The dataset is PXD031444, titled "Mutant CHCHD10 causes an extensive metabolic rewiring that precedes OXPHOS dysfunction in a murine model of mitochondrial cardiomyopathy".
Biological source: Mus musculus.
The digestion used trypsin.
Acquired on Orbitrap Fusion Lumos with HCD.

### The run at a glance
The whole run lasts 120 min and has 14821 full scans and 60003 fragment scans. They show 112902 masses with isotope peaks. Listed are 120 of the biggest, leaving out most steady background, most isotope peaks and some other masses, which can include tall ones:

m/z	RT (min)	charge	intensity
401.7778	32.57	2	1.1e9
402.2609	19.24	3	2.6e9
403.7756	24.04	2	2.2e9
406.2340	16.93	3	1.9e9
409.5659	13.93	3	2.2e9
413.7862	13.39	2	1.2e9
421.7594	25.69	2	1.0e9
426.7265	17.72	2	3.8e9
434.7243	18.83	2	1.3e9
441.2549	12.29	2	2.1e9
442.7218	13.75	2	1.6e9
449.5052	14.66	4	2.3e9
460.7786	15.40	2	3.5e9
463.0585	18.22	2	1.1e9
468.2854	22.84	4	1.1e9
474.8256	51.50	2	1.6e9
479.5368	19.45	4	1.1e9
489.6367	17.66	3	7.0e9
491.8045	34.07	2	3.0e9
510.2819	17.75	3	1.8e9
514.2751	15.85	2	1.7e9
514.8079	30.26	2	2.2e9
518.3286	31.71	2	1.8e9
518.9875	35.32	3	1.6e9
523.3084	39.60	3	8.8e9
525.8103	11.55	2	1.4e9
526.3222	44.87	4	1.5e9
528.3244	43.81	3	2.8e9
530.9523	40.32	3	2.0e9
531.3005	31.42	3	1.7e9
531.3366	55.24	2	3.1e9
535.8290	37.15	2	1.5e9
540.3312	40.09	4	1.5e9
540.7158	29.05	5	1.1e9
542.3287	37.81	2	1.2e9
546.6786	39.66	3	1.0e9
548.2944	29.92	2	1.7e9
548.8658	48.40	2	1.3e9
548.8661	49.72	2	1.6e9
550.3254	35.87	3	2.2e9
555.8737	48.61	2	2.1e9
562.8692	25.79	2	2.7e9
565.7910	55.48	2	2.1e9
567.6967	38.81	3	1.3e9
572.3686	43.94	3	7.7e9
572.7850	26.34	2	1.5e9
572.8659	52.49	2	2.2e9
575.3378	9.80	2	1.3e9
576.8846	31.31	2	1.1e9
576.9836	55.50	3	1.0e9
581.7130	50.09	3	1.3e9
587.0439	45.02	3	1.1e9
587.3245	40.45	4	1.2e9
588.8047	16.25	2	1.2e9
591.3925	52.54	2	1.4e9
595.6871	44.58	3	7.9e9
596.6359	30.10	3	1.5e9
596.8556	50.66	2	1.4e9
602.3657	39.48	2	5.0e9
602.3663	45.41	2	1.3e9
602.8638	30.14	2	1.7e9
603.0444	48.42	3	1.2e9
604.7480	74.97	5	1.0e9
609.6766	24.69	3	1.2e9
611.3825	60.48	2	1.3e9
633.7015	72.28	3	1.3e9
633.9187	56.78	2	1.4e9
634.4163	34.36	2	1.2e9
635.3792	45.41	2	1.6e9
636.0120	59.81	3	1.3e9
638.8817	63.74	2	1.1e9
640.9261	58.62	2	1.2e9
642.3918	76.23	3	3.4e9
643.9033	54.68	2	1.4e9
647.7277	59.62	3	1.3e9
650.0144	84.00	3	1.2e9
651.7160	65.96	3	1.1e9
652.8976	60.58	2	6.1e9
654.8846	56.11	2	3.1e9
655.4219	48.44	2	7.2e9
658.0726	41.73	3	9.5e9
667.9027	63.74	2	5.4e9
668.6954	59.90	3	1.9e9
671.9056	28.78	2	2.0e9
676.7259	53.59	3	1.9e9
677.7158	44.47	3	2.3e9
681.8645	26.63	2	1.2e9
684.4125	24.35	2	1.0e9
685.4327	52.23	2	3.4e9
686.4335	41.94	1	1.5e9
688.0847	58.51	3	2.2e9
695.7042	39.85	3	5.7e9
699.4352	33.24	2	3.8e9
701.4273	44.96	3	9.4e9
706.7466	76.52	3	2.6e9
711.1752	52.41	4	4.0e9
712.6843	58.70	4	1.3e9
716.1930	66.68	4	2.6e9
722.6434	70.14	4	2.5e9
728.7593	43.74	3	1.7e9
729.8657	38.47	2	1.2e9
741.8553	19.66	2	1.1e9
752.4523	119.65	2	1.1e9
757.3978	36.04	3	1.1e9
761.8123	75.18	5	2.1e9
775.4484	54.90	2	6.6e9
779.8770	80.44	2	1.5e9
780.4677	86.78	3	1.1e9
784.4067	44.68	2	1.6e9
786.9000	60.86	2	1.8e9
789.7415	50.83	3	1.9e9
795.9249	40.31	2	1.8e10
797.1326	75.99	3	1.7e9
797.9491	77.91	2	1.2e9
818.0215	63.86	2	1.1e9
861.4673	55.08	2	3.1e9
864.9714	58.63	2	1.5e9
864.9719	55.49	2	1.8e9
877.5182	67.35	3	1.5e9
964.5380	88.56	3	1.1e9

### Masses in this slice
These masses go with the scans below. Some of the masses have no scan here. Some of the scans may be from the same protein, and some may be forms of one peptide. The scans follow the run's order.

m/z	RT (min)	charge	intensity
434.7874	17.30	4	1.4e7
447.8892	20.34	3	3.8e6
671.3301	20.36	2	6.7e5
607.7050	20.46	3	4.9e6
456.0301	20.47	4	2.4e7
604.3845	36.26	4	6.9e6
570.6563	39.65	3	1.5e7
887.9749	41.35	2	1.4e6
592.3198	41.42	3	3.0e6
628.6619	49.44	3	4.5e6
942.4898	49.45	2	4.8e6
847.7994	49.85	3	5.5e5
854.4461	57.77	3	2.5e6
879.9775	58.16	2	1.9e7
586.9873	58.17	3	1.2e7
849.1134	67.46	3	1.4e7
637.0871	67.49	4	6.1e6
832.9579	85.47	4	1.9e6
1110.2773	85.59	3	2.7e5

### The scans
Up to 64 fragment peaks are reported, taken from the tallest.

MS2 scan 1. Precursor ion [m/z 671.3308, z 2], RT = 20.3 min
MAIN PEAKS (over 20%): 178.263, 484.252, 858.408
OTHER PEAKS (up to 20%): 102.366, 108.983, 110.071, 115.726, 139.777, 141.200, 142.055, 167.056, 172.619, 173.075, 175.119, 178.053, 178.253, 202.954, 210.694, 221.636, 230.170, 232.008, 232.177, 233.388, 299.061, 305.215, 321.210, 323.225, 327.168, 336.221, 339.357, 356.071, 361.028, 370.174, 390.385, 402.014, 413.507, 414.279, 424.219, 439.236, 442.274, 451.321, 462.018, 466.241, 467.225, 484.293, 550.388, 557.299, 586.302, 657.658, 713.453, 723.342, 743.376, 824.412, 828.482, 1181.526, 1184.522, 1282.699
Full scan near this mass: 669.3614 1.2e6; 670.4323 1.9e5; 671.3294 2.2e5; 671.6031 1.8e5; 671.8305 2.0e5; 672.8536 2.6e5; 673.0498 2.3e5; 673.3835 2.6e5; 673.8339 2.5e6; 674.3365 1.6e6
Peak identities: 110.07 imm. H | 175.12 y1 | 305.22 cleaved tag | 370.17 y3-17 | 414.28 a1 | 442.27 b1 | 466.24 y4-18 | 467.23 y4-17 | 484.25 y4 | 557.30 b2 | 743.38 b3 | 858.41 b4
Ranked matches: {"(+304.21)-HDWDPPDR": "90%"}

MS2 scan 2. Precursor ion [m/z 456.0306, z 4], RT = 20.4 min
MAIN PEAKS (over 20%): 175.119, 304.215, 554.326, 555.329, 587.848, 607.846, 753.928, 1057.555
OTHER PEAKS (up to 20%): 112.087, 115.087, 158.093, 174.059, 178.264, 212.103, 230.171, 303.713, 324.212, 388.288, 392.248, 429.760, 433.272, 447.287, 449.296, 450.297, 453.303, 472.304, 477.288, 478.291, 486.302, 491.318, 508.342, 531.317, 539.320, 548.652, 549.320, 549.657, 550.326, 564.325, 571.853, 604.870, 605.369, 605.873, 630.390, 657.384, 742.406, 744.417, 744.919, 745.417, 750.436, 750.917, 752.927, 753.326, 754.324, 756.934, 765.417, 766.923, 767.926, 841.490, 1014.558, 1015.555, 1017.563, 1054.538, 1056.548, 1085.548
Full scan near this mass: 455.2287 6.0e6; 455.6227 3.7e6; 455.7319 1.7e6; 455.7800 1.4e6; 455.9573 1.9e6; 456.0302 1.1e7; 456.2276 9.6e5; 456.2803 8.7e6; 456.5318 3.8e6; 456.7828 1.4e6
Peak identities: 112.09 imm. R-17 | 158.09 y1-17 | 175.12 y1 | 212.10 PN internal | 304.22 y2^2+ | 324.21 b3^2+ | 392.25 b1 | 429.76 b5^2+ | 477.29 y9^3+ | 486.30 b6^2+ | 491.32 b2 | 539.32 y6^2+ | 550.33 b7^2+ | 587.85 y7^2+ | 607.85 b8^2+ | 630.39 b3-17 | 657.38 y8-17^2+ | 841.49 b5-17
Ranked matches: {"(+304.21)-SVRPNLQDK(+304.21)R": "99%"}

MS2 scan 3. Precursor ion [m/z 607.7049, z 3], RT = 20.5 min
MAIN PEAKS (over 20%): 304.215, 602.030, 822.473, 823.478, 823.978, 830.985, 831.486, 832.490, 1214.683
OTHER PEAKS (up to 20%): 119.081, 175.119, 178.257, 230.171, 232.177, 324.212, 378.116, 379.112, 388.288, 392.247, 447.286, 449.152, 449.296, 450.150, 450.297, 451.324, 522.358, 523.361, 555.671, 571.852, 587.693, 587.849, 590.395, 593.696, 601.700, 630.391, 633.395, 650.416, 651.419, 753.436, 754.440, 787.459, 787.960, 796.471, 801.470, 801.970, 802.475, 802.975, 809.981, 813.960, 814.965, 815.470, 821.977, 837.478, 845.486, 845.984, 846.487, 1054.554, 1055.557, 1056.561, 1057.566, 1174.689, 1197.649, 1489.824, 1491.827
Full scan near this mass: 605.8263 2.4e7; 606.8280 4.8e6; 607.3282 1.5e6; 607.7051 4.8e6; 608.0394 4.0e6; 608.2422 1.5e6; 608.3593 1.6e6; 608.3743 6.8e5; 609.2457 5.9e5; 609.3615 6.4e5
Same neutral mass as scan 2, in a different charge state and at about the same time. The peaks in common include scan 2's b1, b3^2+, y1, y2^2+ and y7^2+.
Peak identities: 175.12 y1 | 304.22 y2^2+ | 324.21 b3^2+ | 392.25 b1 | 587.85 y7^2+ | 590.40 y2-17 | 601.70 precursor-18^3+ | 602.03 precursor-17^3+ | 630.39 b3-17 | 832.49 y4-18 | 1174.69 y7 | 1197.65 b8-17 | 1214.68 b8
Ranked matches: {"(+304.21)-SVRPNLQDK(+304.21)R": "85%", "another sequence or form": "15%"}

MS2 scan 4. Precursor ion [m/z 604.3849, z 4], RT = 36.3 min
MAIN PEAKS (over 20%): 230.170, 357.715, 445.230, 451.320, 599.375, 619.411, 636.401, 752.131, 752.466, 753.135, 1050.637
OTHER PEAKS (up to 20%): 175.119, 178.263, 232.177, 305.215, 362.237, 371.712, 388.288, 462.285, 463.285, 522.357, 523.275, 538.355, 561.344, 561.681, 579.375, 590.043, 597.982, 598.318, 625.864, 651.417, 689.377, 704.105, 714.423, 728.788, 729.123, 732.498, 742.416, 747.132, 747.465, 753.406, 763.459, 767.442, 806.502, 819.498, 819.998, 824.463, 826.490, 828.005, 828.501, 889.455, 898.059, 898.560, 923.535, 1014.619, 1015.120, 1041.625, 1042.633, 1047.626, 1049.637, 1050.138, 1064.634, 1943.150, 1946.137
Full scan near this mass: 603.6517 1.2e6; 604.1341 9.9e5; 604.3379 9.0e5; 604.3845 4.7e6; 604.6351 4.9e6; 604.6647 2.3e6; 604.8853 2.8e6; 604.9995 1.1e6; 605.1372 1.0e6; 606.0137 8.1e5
Peak identities: 305.22 cleaved tag | 362.24 b1 | 451.32 y1 | 463.29 b2 | 522.36 y2 | 561.34 b5^2+ | 561.68 b7^3+ | 599.38 b8^3+ | 619.41 y3 | 625.86 b6^2+ | 651.42 y9^3+ | 689.38 b4 | 732.50 y4 | 898.56 b8^2+
Ranked matches: {"(+304.21)-GTPEK(+304.21)EK(+304.21)LPAK(+304.21)": "99%"}

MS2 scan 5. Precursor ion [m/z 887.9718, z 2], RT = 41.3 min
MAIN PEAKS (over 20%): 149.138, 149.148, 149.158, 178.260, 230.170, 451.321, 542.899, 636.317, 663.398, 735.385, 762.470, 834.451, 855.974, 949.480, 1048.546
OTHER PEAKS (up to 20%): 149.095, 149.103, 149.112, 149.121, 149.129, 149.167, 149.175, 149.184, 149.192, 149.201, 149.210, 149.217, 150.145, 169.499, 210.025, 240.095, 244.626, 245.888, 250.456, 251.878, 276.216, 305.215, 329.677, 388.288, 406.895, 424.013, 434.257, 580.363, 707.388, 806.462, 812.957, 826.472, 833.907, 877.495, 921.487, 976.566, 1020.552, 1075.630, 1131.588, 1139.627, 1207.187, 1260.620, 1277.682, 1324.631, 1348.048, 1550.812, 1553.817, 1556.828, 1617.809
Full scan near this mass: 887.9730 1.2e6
Peak identities: 305.22 cleaved tag | 434.26 b1 | 451.32 y1 | 580.36 y2 | 636.32 b3 | 663.40 y3-64 | 707.39 a4 | 735.39 b4 | 762.47 y4-64 | 806.46 a5 | 826.47 y4 | 834.45 b5 | 855.97 precursor-64^2+ | 877.50 y5-64 | 921.49 a6 | 949.48 b6 | 976.57 y6-64 | 1020.55 a7 | 1048.55 b7 | 1075.63 y7-64 | 1131.59 b8-64 | 1139.63 y7 | 1260.62 b9-64 | 1324.63 b9
Ranked matches: {"(+304.21)-ESDVVDVM(+15.99)EK(+304.21)": "99%"}

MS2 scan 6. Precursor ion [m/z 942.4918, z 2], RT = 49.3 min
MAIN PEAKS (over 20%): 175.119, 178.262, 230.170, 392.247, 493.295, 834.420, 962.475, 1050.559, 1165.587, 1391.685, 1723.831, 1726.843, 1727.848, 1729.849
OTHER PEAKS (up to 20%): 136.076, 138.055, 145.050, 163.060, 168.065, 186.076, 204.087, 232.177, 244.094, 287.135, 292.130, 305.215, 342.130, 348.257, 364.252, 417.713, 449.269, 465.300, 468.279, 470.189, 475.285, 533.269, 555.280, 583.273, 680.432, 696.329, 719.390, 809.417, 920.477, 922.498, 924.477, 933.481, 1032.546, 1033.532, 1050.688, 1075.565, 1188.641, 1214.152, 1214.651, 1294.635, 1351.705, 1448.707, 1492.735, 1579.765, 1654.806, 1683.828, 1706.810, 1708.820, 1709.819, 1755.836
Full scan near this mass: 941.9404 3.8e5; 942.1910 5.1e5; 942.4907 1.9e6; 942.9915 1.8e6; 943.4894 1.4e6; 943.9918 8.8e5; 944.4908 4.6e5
Peak identities: 136.08 imm. Y | 175.12 y1 | 244.09 DQ internal | 287.14 y2-17 | 292.13 YQ internal | 305.22 cleaved tag | 342.13 PED internal | 364.25 a1 | 392.25 b1 | 465.30 a2 | 470.19 PEDQ internal | 475.29 b2-18 | 493.30 b2 | 533.27 y4 | 583.27 PEDQI internal | 696.33 y5 | 719.39 b4 | 809.42 y6 | 834.42 b5 | 922.50 y7 | 933.48 precursor-18^2+ | 962.48 b6 | 1032.55 y8-18 | 1033.53 y8-17 | 1050.56 y8 | 1075.57 b7 | 1165.59 y9 | 1188.64 b8 | 1294.64 y10 | 1351.71 b9 | 1391.69 y11 | 1492.74 y12
Ranked matches: {"(+304.21)-STPEDQILYQTER": "99%"}

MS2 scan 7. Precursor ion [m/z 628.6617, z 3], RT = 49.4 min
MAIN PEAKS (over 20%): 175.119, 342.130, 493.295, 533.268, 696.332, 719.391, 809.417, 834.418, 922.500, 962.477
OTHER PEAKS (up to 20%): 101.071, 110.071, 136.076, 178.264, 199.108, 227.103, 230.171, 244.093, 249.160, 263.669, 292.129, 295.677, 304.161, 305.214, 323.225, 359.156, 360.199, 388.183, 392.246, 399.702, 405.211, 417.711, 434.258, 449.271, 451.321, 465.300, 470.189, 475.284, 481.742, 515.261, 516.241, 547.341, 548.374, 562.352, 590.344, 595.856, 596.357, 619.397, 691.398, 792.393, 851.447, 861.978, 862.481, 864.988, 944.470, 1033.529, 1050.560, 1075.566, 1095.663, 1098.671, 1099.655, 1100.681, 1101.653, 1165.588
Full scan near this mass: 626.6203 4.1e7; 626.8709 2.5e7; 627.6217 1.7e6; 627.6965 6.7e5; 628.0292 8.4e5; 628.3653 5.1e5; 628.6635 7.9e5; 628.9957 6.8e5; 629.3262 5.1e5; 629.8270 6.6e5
The same neutral mass as scan 6, in a different charge state and at about the same time. Shared peaks include scan 6's b7, y1, y4, y5, y6, y7, y8 and y9.
Peak identities: 101.07 imm. Q | 136.08 imm. Y | 175.12 y1 | 199.11 TP internal | 227.10 PE internal | 244.09 DQ internal | 292.13 YQ internal | 304.16 y2 | 305.21 cleaved tag | 342.13 PED internal | 359.16 QTE internal | 388.18 y3-17 | 392.25 b1 | 405.21 y3 | 465.30 a2 | 470.19 PEDQ internal | 475.28 b2-18 | 493.30 b2 | 515.26 y4-18 | 516.24 y4-17 | 533.27 y4 | 562.35 a3 | 590.34 b3 | 691.40 a4 | 696.33 y5 | 719.39 b4 | 792.39 y6-17 | 809.42 y6 | 834.42 b5 | 922.50 y7 | 944.47 b6-18 | 962.48 b6 | 1033.53 y8-17 | 1050.56 y8 | 1075.57 b7 | 1165.59 y9
Ranked matches: {"(+304.21)-STPEDQILYQTER": "99%"}

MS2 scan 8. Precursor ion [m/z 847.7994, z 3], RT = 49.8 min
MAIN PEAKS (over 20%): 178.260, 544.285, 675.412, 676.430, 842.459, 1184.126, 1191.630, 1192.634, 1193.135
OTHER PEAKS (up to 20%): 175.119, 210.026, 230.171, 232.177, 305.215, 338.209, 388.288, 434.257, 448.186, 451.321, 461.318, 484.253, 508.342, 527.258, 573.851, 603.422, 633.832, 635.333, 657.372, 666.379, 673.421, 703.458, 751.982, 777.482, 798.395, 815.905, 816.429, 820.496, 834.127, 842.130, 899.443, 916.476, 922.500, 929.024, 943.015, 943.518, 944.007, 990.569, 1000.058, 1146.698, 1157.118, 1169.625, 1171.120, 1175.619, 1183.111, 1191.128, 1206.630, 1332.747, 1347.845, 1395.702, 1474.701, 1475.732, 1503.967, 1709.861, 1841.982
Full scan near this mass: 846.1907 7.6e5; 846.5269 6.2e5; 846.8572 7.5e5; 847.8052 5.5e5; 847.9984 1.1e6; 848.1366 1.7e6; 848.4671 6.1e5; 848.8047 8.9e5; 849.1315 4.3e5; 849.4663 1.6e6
Peak identities: 175.12 y1 | 305.22 cleaved tag | 338.21 b3^2+ | 461.32 b1 | 527.26 y5-17 | 544.29 y5 | 573.85 y8^2+ | 633.83 b7^2+ | 657.37 y6 | 675.41 b3 | 842.13 precursor-17^3+ | 943.02 b10^2+ | 943.52 b10^2+ M+1 | 1146.70 y8 | 1175.62 b15-17^2+ | 1395.70 b8
Ranked matches: {"(+304.21)-RVDQNWYEGK(+304.21)IPGTNR": "90%"}
Probable second peptide in the scan: (+304.21)-ESNYTK(+304.21)PGGTLEPPVK(+304.21)TPAGK(+304.21), 4+, precursor 847.75. Ions: 451.32 y1 | 508.34 y2 | 635.33 b3 | 676.43 y4 | 777.48 y5 | 798.40 b4 | 899.44 b5

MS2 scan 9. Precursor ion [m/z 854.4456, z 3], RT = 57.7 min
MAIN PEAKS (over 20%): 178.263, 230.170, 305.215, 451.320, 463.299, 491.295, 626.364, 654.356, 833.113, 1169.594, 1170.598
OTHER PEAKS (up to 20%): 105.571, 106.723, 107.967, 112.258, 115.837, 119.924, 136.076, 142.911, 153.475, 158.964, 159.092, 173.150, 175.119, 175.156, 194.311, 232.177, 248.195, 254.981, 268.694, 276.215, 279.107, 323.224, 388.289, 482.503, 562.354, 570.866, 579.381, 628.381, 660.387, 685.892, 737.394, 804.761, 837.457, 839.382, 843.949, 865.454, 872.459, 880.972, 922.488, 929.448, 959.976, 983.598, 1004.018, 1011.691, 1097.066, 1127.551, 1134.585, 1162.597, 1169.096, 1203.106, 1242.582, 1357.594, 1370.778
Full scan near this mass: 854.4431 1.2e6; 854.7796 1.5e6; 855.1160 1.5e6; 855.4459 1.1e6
Peak identities: 136.08 imm. Y | 159.09 imm. W | 305.22 cleaved tag | 451.32 y1 | 463.30 a1 | 491.30 b1 | 562.35 y2-17 | 570.87 y4^2+ | 579.38 y2 | 626.36 a2 | 628.38 y5^2+ | 654.36 b2 | 685.89 y6^2+ | 737.39 b3-64 | 833.11 precursor-64^3+ | 865.45 b4-64 | 872.46 y9-17^2+ | 880.97 y9^2+ | 929.45 b4 | 1011.69 y3 | 1127.55 b6-64 | 1242.58 b7-64 | 1370.78 y6
Ranked matches: {"(+304.21)-WYM(+15.99)QFDDDEK(+304.21)QK(+304.21)": "99%"}

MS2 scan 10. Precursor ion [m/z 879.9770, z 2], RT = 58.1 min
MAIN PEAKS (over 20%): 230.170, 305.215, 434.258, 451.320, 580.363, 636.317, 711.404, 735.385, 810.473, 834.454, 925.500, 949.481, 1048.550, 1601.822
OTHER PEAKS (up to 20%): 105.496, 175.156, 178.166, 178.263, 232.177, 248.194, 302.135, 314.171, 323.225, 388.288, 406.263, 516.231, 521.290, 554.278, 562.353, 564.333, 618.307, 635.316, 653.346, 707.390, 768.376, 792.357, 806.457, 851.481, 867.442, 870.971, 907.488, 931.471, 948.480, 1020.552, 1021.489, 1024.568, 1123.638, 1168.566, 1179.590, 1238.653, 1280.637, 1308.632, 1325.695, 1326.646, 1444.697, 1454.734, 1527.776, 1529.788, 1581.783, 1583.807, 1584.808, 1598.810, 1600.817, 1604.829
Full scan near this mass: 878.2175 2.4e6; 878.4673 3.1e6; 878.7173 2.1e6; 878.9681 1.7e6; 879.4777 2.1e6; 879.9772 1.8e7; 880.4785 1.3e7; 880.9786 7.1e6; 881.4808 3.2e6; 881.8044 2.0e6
Compared with scan 5, the neutral mass is about 15.99 Da lighter. Shared peaks include scan 5's b1, b3, b4, b5, b6, b7, y1 and y2. Moved by the same mass: that scan's b9 to 1308.63, y4 to 810.47, y7 to 1123.64.
Peak identities: 302.14 SDV internal | 305.22 cleaved tag | 314.17 DVV internal | 406.26 a1 | 434.26 b1 | 451.32 y1 | 521.29 b2 | 562.35 y2-18 | 580.36 y2 | 618.31 b3-18 | 636.32 b3 | 707.39 a4 | 711.40 y3 | 735.39 b4 | 806.46 a5 | 810.47 y4 | 834.45 b5 | 870.97 precursor-18^2+ | 907.49 y5-18 | 925.50 y5 | 931.47 b6-18 | 949.48 b6 | 1020.55 a7 | 1024.57 y6 | 1048.55 b7 | 1123.64 y7 | 1179.59 b8 | 1238.65 y8 | 1280.64 a9 | 1308.63 b9 | 1325.70 y9
Ranked matches: {"(+304.21)-ESDVVDVMEK(+304.21)": "99%"}

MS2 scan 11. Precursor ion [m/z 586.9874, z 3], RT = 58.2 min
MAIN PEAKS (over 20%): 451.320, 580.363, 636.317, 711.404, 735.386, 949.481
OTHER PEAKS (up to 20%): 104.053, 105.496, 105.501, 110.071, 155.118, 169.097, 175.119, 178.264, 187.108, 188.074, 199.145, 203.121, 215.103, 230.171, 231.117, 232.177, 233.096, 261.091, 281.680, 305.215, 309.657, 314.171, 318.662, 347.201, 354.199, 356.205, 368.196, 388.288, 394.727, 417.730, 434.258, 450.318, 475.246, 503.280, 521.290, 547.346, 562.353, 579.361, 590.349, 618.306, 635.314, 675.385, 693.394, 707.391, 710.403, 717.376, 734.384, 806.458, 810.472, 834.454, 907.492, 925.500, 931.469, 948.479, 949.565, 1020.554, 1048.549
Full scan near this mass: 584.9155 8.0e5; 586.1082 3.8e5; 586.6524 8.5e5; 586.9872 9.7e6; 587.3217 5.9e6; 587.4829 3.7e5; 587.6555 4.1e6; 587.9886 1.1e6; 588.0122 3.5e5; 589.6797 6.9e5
The same neutral mass as scan 10, in a different charge state and at about the same time. Shared peaks include scan 10's b5, b6, b7, y1, y2, y3, y4 and y5.
Peak identities: 104.05 imm. M | 187.11 DV-28 internal | 199.15 VV internal | 203.12 VM-28 internal | 215.10 DV internal | 231.12 VM internal | 233.10 ME-28 internal | 261.09 ME internal | 281.68 y2-18^2+ | 305.22 cleaved tag | 314.17 DVV internal | 347.20 y3-18^2+ | 356.21 y3^2+ | 434.26 b1 | 451.32 y1 | 503.28 b2-18 | 521.29 b2 | 562.35 y2-18 | 580.36 y2 | 618.31 b3-18 | 636.32 b3 | 693.39 y3-18 | 707.39 a4 | 711.40 y3 | 717.38 b4-18 | 735.39 b4 | 806.46 a5 | 810.47 y4 | 834.45 b5 | 907.49 y5-18 | 925.50 y5 | 931.47 b6-18 | 949.48 b6 | 1020.55 a7 | 1048.55 b7
Ranked matches: {"(+304.21)-ESDVVDVMEK(+304.21)": "99%"}

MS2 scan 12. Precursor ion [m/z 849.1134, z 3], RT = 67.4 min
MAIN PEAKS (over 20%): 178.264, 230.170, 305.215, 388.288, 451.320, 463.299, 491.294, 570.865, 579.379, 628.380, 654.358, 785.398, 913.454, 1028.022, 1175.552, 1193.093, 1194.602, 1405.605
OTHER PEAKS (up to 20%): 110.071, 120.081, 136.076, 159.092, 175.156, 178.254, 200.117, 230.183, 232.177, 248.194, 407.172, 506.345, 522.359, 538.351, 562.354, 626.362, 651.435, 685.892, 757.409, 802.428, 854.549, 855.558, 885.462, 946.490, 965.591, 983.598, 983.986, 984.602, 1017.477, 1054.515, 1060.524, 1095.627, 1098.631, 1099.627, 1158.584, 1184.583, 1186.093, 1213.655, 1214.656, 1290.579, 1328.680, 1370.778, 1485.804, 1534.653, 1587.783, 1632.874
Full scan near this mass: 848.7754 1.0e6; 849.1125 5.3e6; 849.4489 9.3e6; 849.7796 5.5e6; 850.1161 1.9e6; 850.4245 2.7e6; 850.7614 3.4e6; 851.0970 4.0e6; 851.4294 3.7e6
Against scan 9, the neutral mass is about 16.00 Da lighter. Recurring here: scan 9's b1, b2, y1, y2, y4^2+, y5^2+, y6 and y6^2+. Shifted by that mass: that scan's b4 to 913.45.
Peak identities: 120.08 imm. F | 136.08 imm. Y | 159.09 imm. W | 305.22 cleaved tag | 451.32 y1 | 463.30 a1 | 491.29 b1 | 506.35 y3^2+ | 562.35 y2-17 | 570.87 y4^2+ | 579.38 y2 | 626.36 a2 | 628.38 y5^2+ | 654.36 b2 | 685.89 y6^2+ | 757.41 a3 | 785.40 b3 | 885.46 a4 | 913.45 b4 | 946.49 y10^2+ | 983.99 b10^2+ | 1028.02 y11^2+ | 1060.52 b5 | 1175.55 b6 | 1290.58 b7 | 1370.78 y6 | 1405.61 b8 | 1485.80 y7 | 1534.65 b9 | 1632.87 y8
Ranked matches: {"(+304.21)-WYMQFDDDEK(+304.21)QK(+304.21)": "99%"}

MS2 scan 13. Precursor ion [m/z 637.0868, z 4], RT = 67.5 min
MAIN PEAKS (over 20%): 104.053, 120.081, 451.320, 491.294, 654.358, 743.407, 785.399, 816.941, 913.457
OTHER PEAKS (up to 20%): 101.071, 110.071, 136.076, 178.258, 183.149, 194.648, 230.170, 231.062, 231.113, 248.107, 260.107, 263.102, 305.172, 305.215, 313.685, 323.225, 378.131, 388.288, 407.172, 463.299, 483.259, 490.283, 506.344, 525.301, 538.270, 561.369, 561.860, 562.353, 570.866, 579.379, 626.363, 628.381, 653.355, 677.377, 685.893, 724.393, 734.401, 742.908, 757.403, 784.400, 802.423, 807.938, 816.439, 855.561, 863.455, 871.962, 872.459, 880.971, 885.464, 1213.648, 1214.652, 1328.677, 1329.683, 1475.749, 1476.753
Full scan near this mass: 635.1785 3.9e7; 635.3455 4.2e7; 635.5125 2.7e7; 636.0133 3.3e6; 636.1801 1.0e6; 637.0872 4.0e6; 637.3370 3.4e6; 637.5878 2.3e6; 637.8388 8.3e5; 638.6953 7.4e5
The same neutral mass as scan 12, at another charge and at about the same time. The peaks in common include that scan's b3, b4, y1, y2, y3^2+, y4^2+, y5^2+ and y6^2+.
Peak identities: 101.07 imm. Q | 104.05 imm. M | 120.08 imm. F | 136.08 imm. Y | 231.06 DD internal | 260.11 MQ internal | 263.10 FD internal | 305.22 cleaved tag | 378.13 FDD internal | 451.32 y1 | 463.30 a1 | 491.29 b1 | 506.34 y3^2+ | 561.37 y2-18 | 561.86 y4-18^2+ | 562.35 y2-17 | 570.87 y4^2+ | 579.38 y2 | 626.36 a2 | 628.38 y5^2+ | 654.36 b2 | 677.38 y6-17^2+ | 685.89 y6^2+ | 734.40 y7-18^2+ | 743.41 y7^2+ | 757.40 a3 | 785.40 b3 | 807.94 y8-18^2+ | 816.94 y8^2+ | 871.96 y9-18^2+ | 872.46 y9-17^2+ | 880.97 y9^2+ | 885.46 a4 | 913.46 b4
Ranked matches: {"(+304.21)-WYMQFDDDEK(+304.21)QK(+304.21)": "99%"}

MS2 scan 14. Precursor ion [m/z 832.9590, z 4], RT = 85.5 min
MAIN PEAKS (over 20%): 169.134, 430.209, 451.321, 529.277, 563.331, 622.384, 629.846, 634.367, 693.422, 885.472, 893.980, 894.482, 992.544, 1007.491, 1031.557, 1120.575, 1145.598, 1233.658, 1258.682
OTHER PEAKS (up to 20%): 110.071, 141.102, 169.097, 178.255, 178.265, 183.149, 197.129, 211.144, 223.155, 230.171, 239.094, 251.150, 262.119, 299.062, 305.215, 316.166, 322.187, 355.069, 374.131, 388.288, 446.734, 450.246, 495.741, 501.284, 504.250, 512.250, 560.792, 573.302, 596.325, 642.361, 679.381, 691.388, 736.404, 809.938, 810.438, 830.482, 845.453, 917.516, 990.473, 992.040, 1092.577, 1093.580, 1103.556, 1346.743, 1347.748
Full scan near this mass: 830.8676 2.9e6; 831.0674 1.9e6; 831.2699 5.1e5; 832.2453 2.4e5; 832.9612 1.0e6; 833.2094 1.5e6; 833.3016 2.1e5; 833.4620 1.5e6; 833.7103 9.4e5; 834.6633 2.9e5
Peak identities: 110.07 imm. H | 141.10 PA-28 internal | 169.10 PA internal | 169.13 PV-28 internal | 183.15 LP-28 internal | 197.13 PV internal | 211.14 LP internal | 223.16 a2 | 251.15 b2 | 262.12 FN internal | 305.22 cleaved tag | 316.17 PAF internal | 322.19 b3 | 374.13 GNSD internal | 430.21 PAFN internal | 446.73 b9^2+ | 450.25 b4 | 451.32 y1 | 495.74 b10-17^2+ | 504.25 b10^2+ | 529.28 PAFNV internal | 560.79 b11^2+ | 563.33 b5 | 573.30 y9^2+ | 596.33 y15^3+ | 622.38 y3 | 629.85 y10^2+ | 634.37 b6 | 642.36 PAFNVI internal | 679.38 y11^2+ | 691.39 b7 | 693.42 y4 | 736.40 y12^2+ | 809.94 y13^2+ | 810.44 y13^2+ M+1 | 830.48 y5 | 845.45 y14^2+ | 885.47 y15-17^2+ | 893.98 y15^2+ | 894.48 y15^2+ M+1 | 917.52 y6 | 990.47 b10-17 | 992.04 y17^2+ | 992.54 y17^2+ M+1 | 1007.49 b10 | 1031.56 y8 | 1092.58 a11 | 1093.58 a11 M+1 | 1103.56 b11-17 | 1120.58 b11 | 1145.60 y9 | 1233.66 b12 | 1258.68 y10 | 1346.74 b13 | 1347.75 b13 M+1
Ranked matches: {"HIAQLAGNSDLILPVPAFNVINGGSHAGNK(+304.21)": "99%"}

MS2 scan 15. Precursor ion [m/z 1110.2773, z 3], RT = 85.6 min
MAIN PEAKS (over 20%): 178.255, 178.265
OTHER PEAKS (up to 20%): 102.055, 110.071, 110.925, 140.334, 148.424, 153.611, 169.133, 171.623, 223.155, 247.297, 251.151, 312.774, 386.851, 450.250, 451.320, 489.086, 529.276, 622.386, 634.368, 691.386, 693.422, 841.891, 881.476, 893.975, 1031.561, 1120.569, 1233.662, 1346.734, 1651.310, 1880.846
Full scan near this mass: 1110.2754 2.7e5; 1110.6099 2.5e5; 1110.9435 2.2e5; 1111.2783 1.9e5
The same neutral mass as scan 14, at another charge and at about the same time. The peaks in common include scan 14's b11, b12, b13, y1, y3, y4, y8 and y15^2+.
Peak identities: 110.07 imm. H | 223.16 a2 | 251.15 b2 | 450.25 b4 | 451.32 y1 | 529.28 PAFNV internal | 622.39 y3 | 634.37 b6 | 691.39 b7 | 693.42 y4 | 893.98 y15^2+ | 1031.56 y8 | 1120.57 b11 | 1233.66 b12 | 1346.73 b13
Ranked matches: {"HIAQLAGNSDLILPVPAFNVINGGSHAGNK(+304.21)": "90%"}

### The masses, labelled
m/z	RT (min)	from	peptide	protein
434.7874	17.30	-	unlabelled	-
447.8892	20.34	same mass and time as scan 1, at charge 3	(+304.21)-HDWDPPDR	Sorbs2
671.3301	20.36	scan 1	(+304.21)-HDWDPPDR	Sorbs2
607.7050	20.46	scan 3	(+304.21)-SVRPNLQDK(+304.21)R	Sorbs2
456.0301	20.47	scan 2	(+304.21)-SVRPNLQDK(+304.21)R	Sorbs2
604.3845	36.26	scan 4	(+304.21)-GTPEK(+304.21)EK(+304.21)LPAK(+304.21)	Sorbs2
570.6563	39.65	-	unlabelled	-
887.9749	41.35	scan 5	(+304.21)-ESDVVDVM(+15.99)EK(+304.21)	Sorbs2
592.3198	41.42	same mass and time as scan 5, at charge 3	(+304.21)-ESDVVDVM(+15.99)EK(+304.21)	Sorbs2
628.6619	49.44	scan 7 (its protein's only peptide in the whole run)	(+304.21)-STPEDQILYQTER	Mlec (rests on one peptide)
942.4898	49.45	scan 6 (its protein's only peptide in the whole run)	(+304.21)-STPEDQILYQTER	Mlec (rests on one peptide)
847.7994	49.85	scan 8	(+304.21)-RVDQNWYEGK(+304.21)IPGTNR	Sorbs2
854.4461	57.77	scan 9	(+304.21)-WYM(+15.99)QFDDDEK(+304.21)QK(+304.21)	Ap2s1
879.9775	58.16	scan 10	(+304.21)-ESDVVDVMEK(+304.21)	Sorbs2
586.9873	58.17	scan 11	(+304.21)-ESDVVDVMEK(+304.21)	Sorbs2
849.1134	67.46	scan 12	(+304.21)-WYMQFDDDEK(+304.21)QK(+304.21)	Ap2s1
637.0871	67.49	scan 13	(+304.21)-WYMQFDDDEK(+304.21)QK(+304.21)	Ap2s1
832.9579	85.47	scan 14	HIAQLAGNSDLILPVPAFNVINGGSHAGNK(+304.21)	Eno2
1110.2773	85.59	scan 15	HIAQLAGNSDLILPVPAFNVINGGSHAGNK(+304.21)	Eno2

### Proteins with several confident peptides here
- Scans 1, 2, 3, 4, 5, 8, 10 and 11: 5 peptides of Sorbin and SH3 domain-containing protein 2 (Sorbs2, Q3UTJ2). These scans cover residues 72-81, 271-278, 939-949, 1050-1065 and 1144-1153 of its 1180 residues.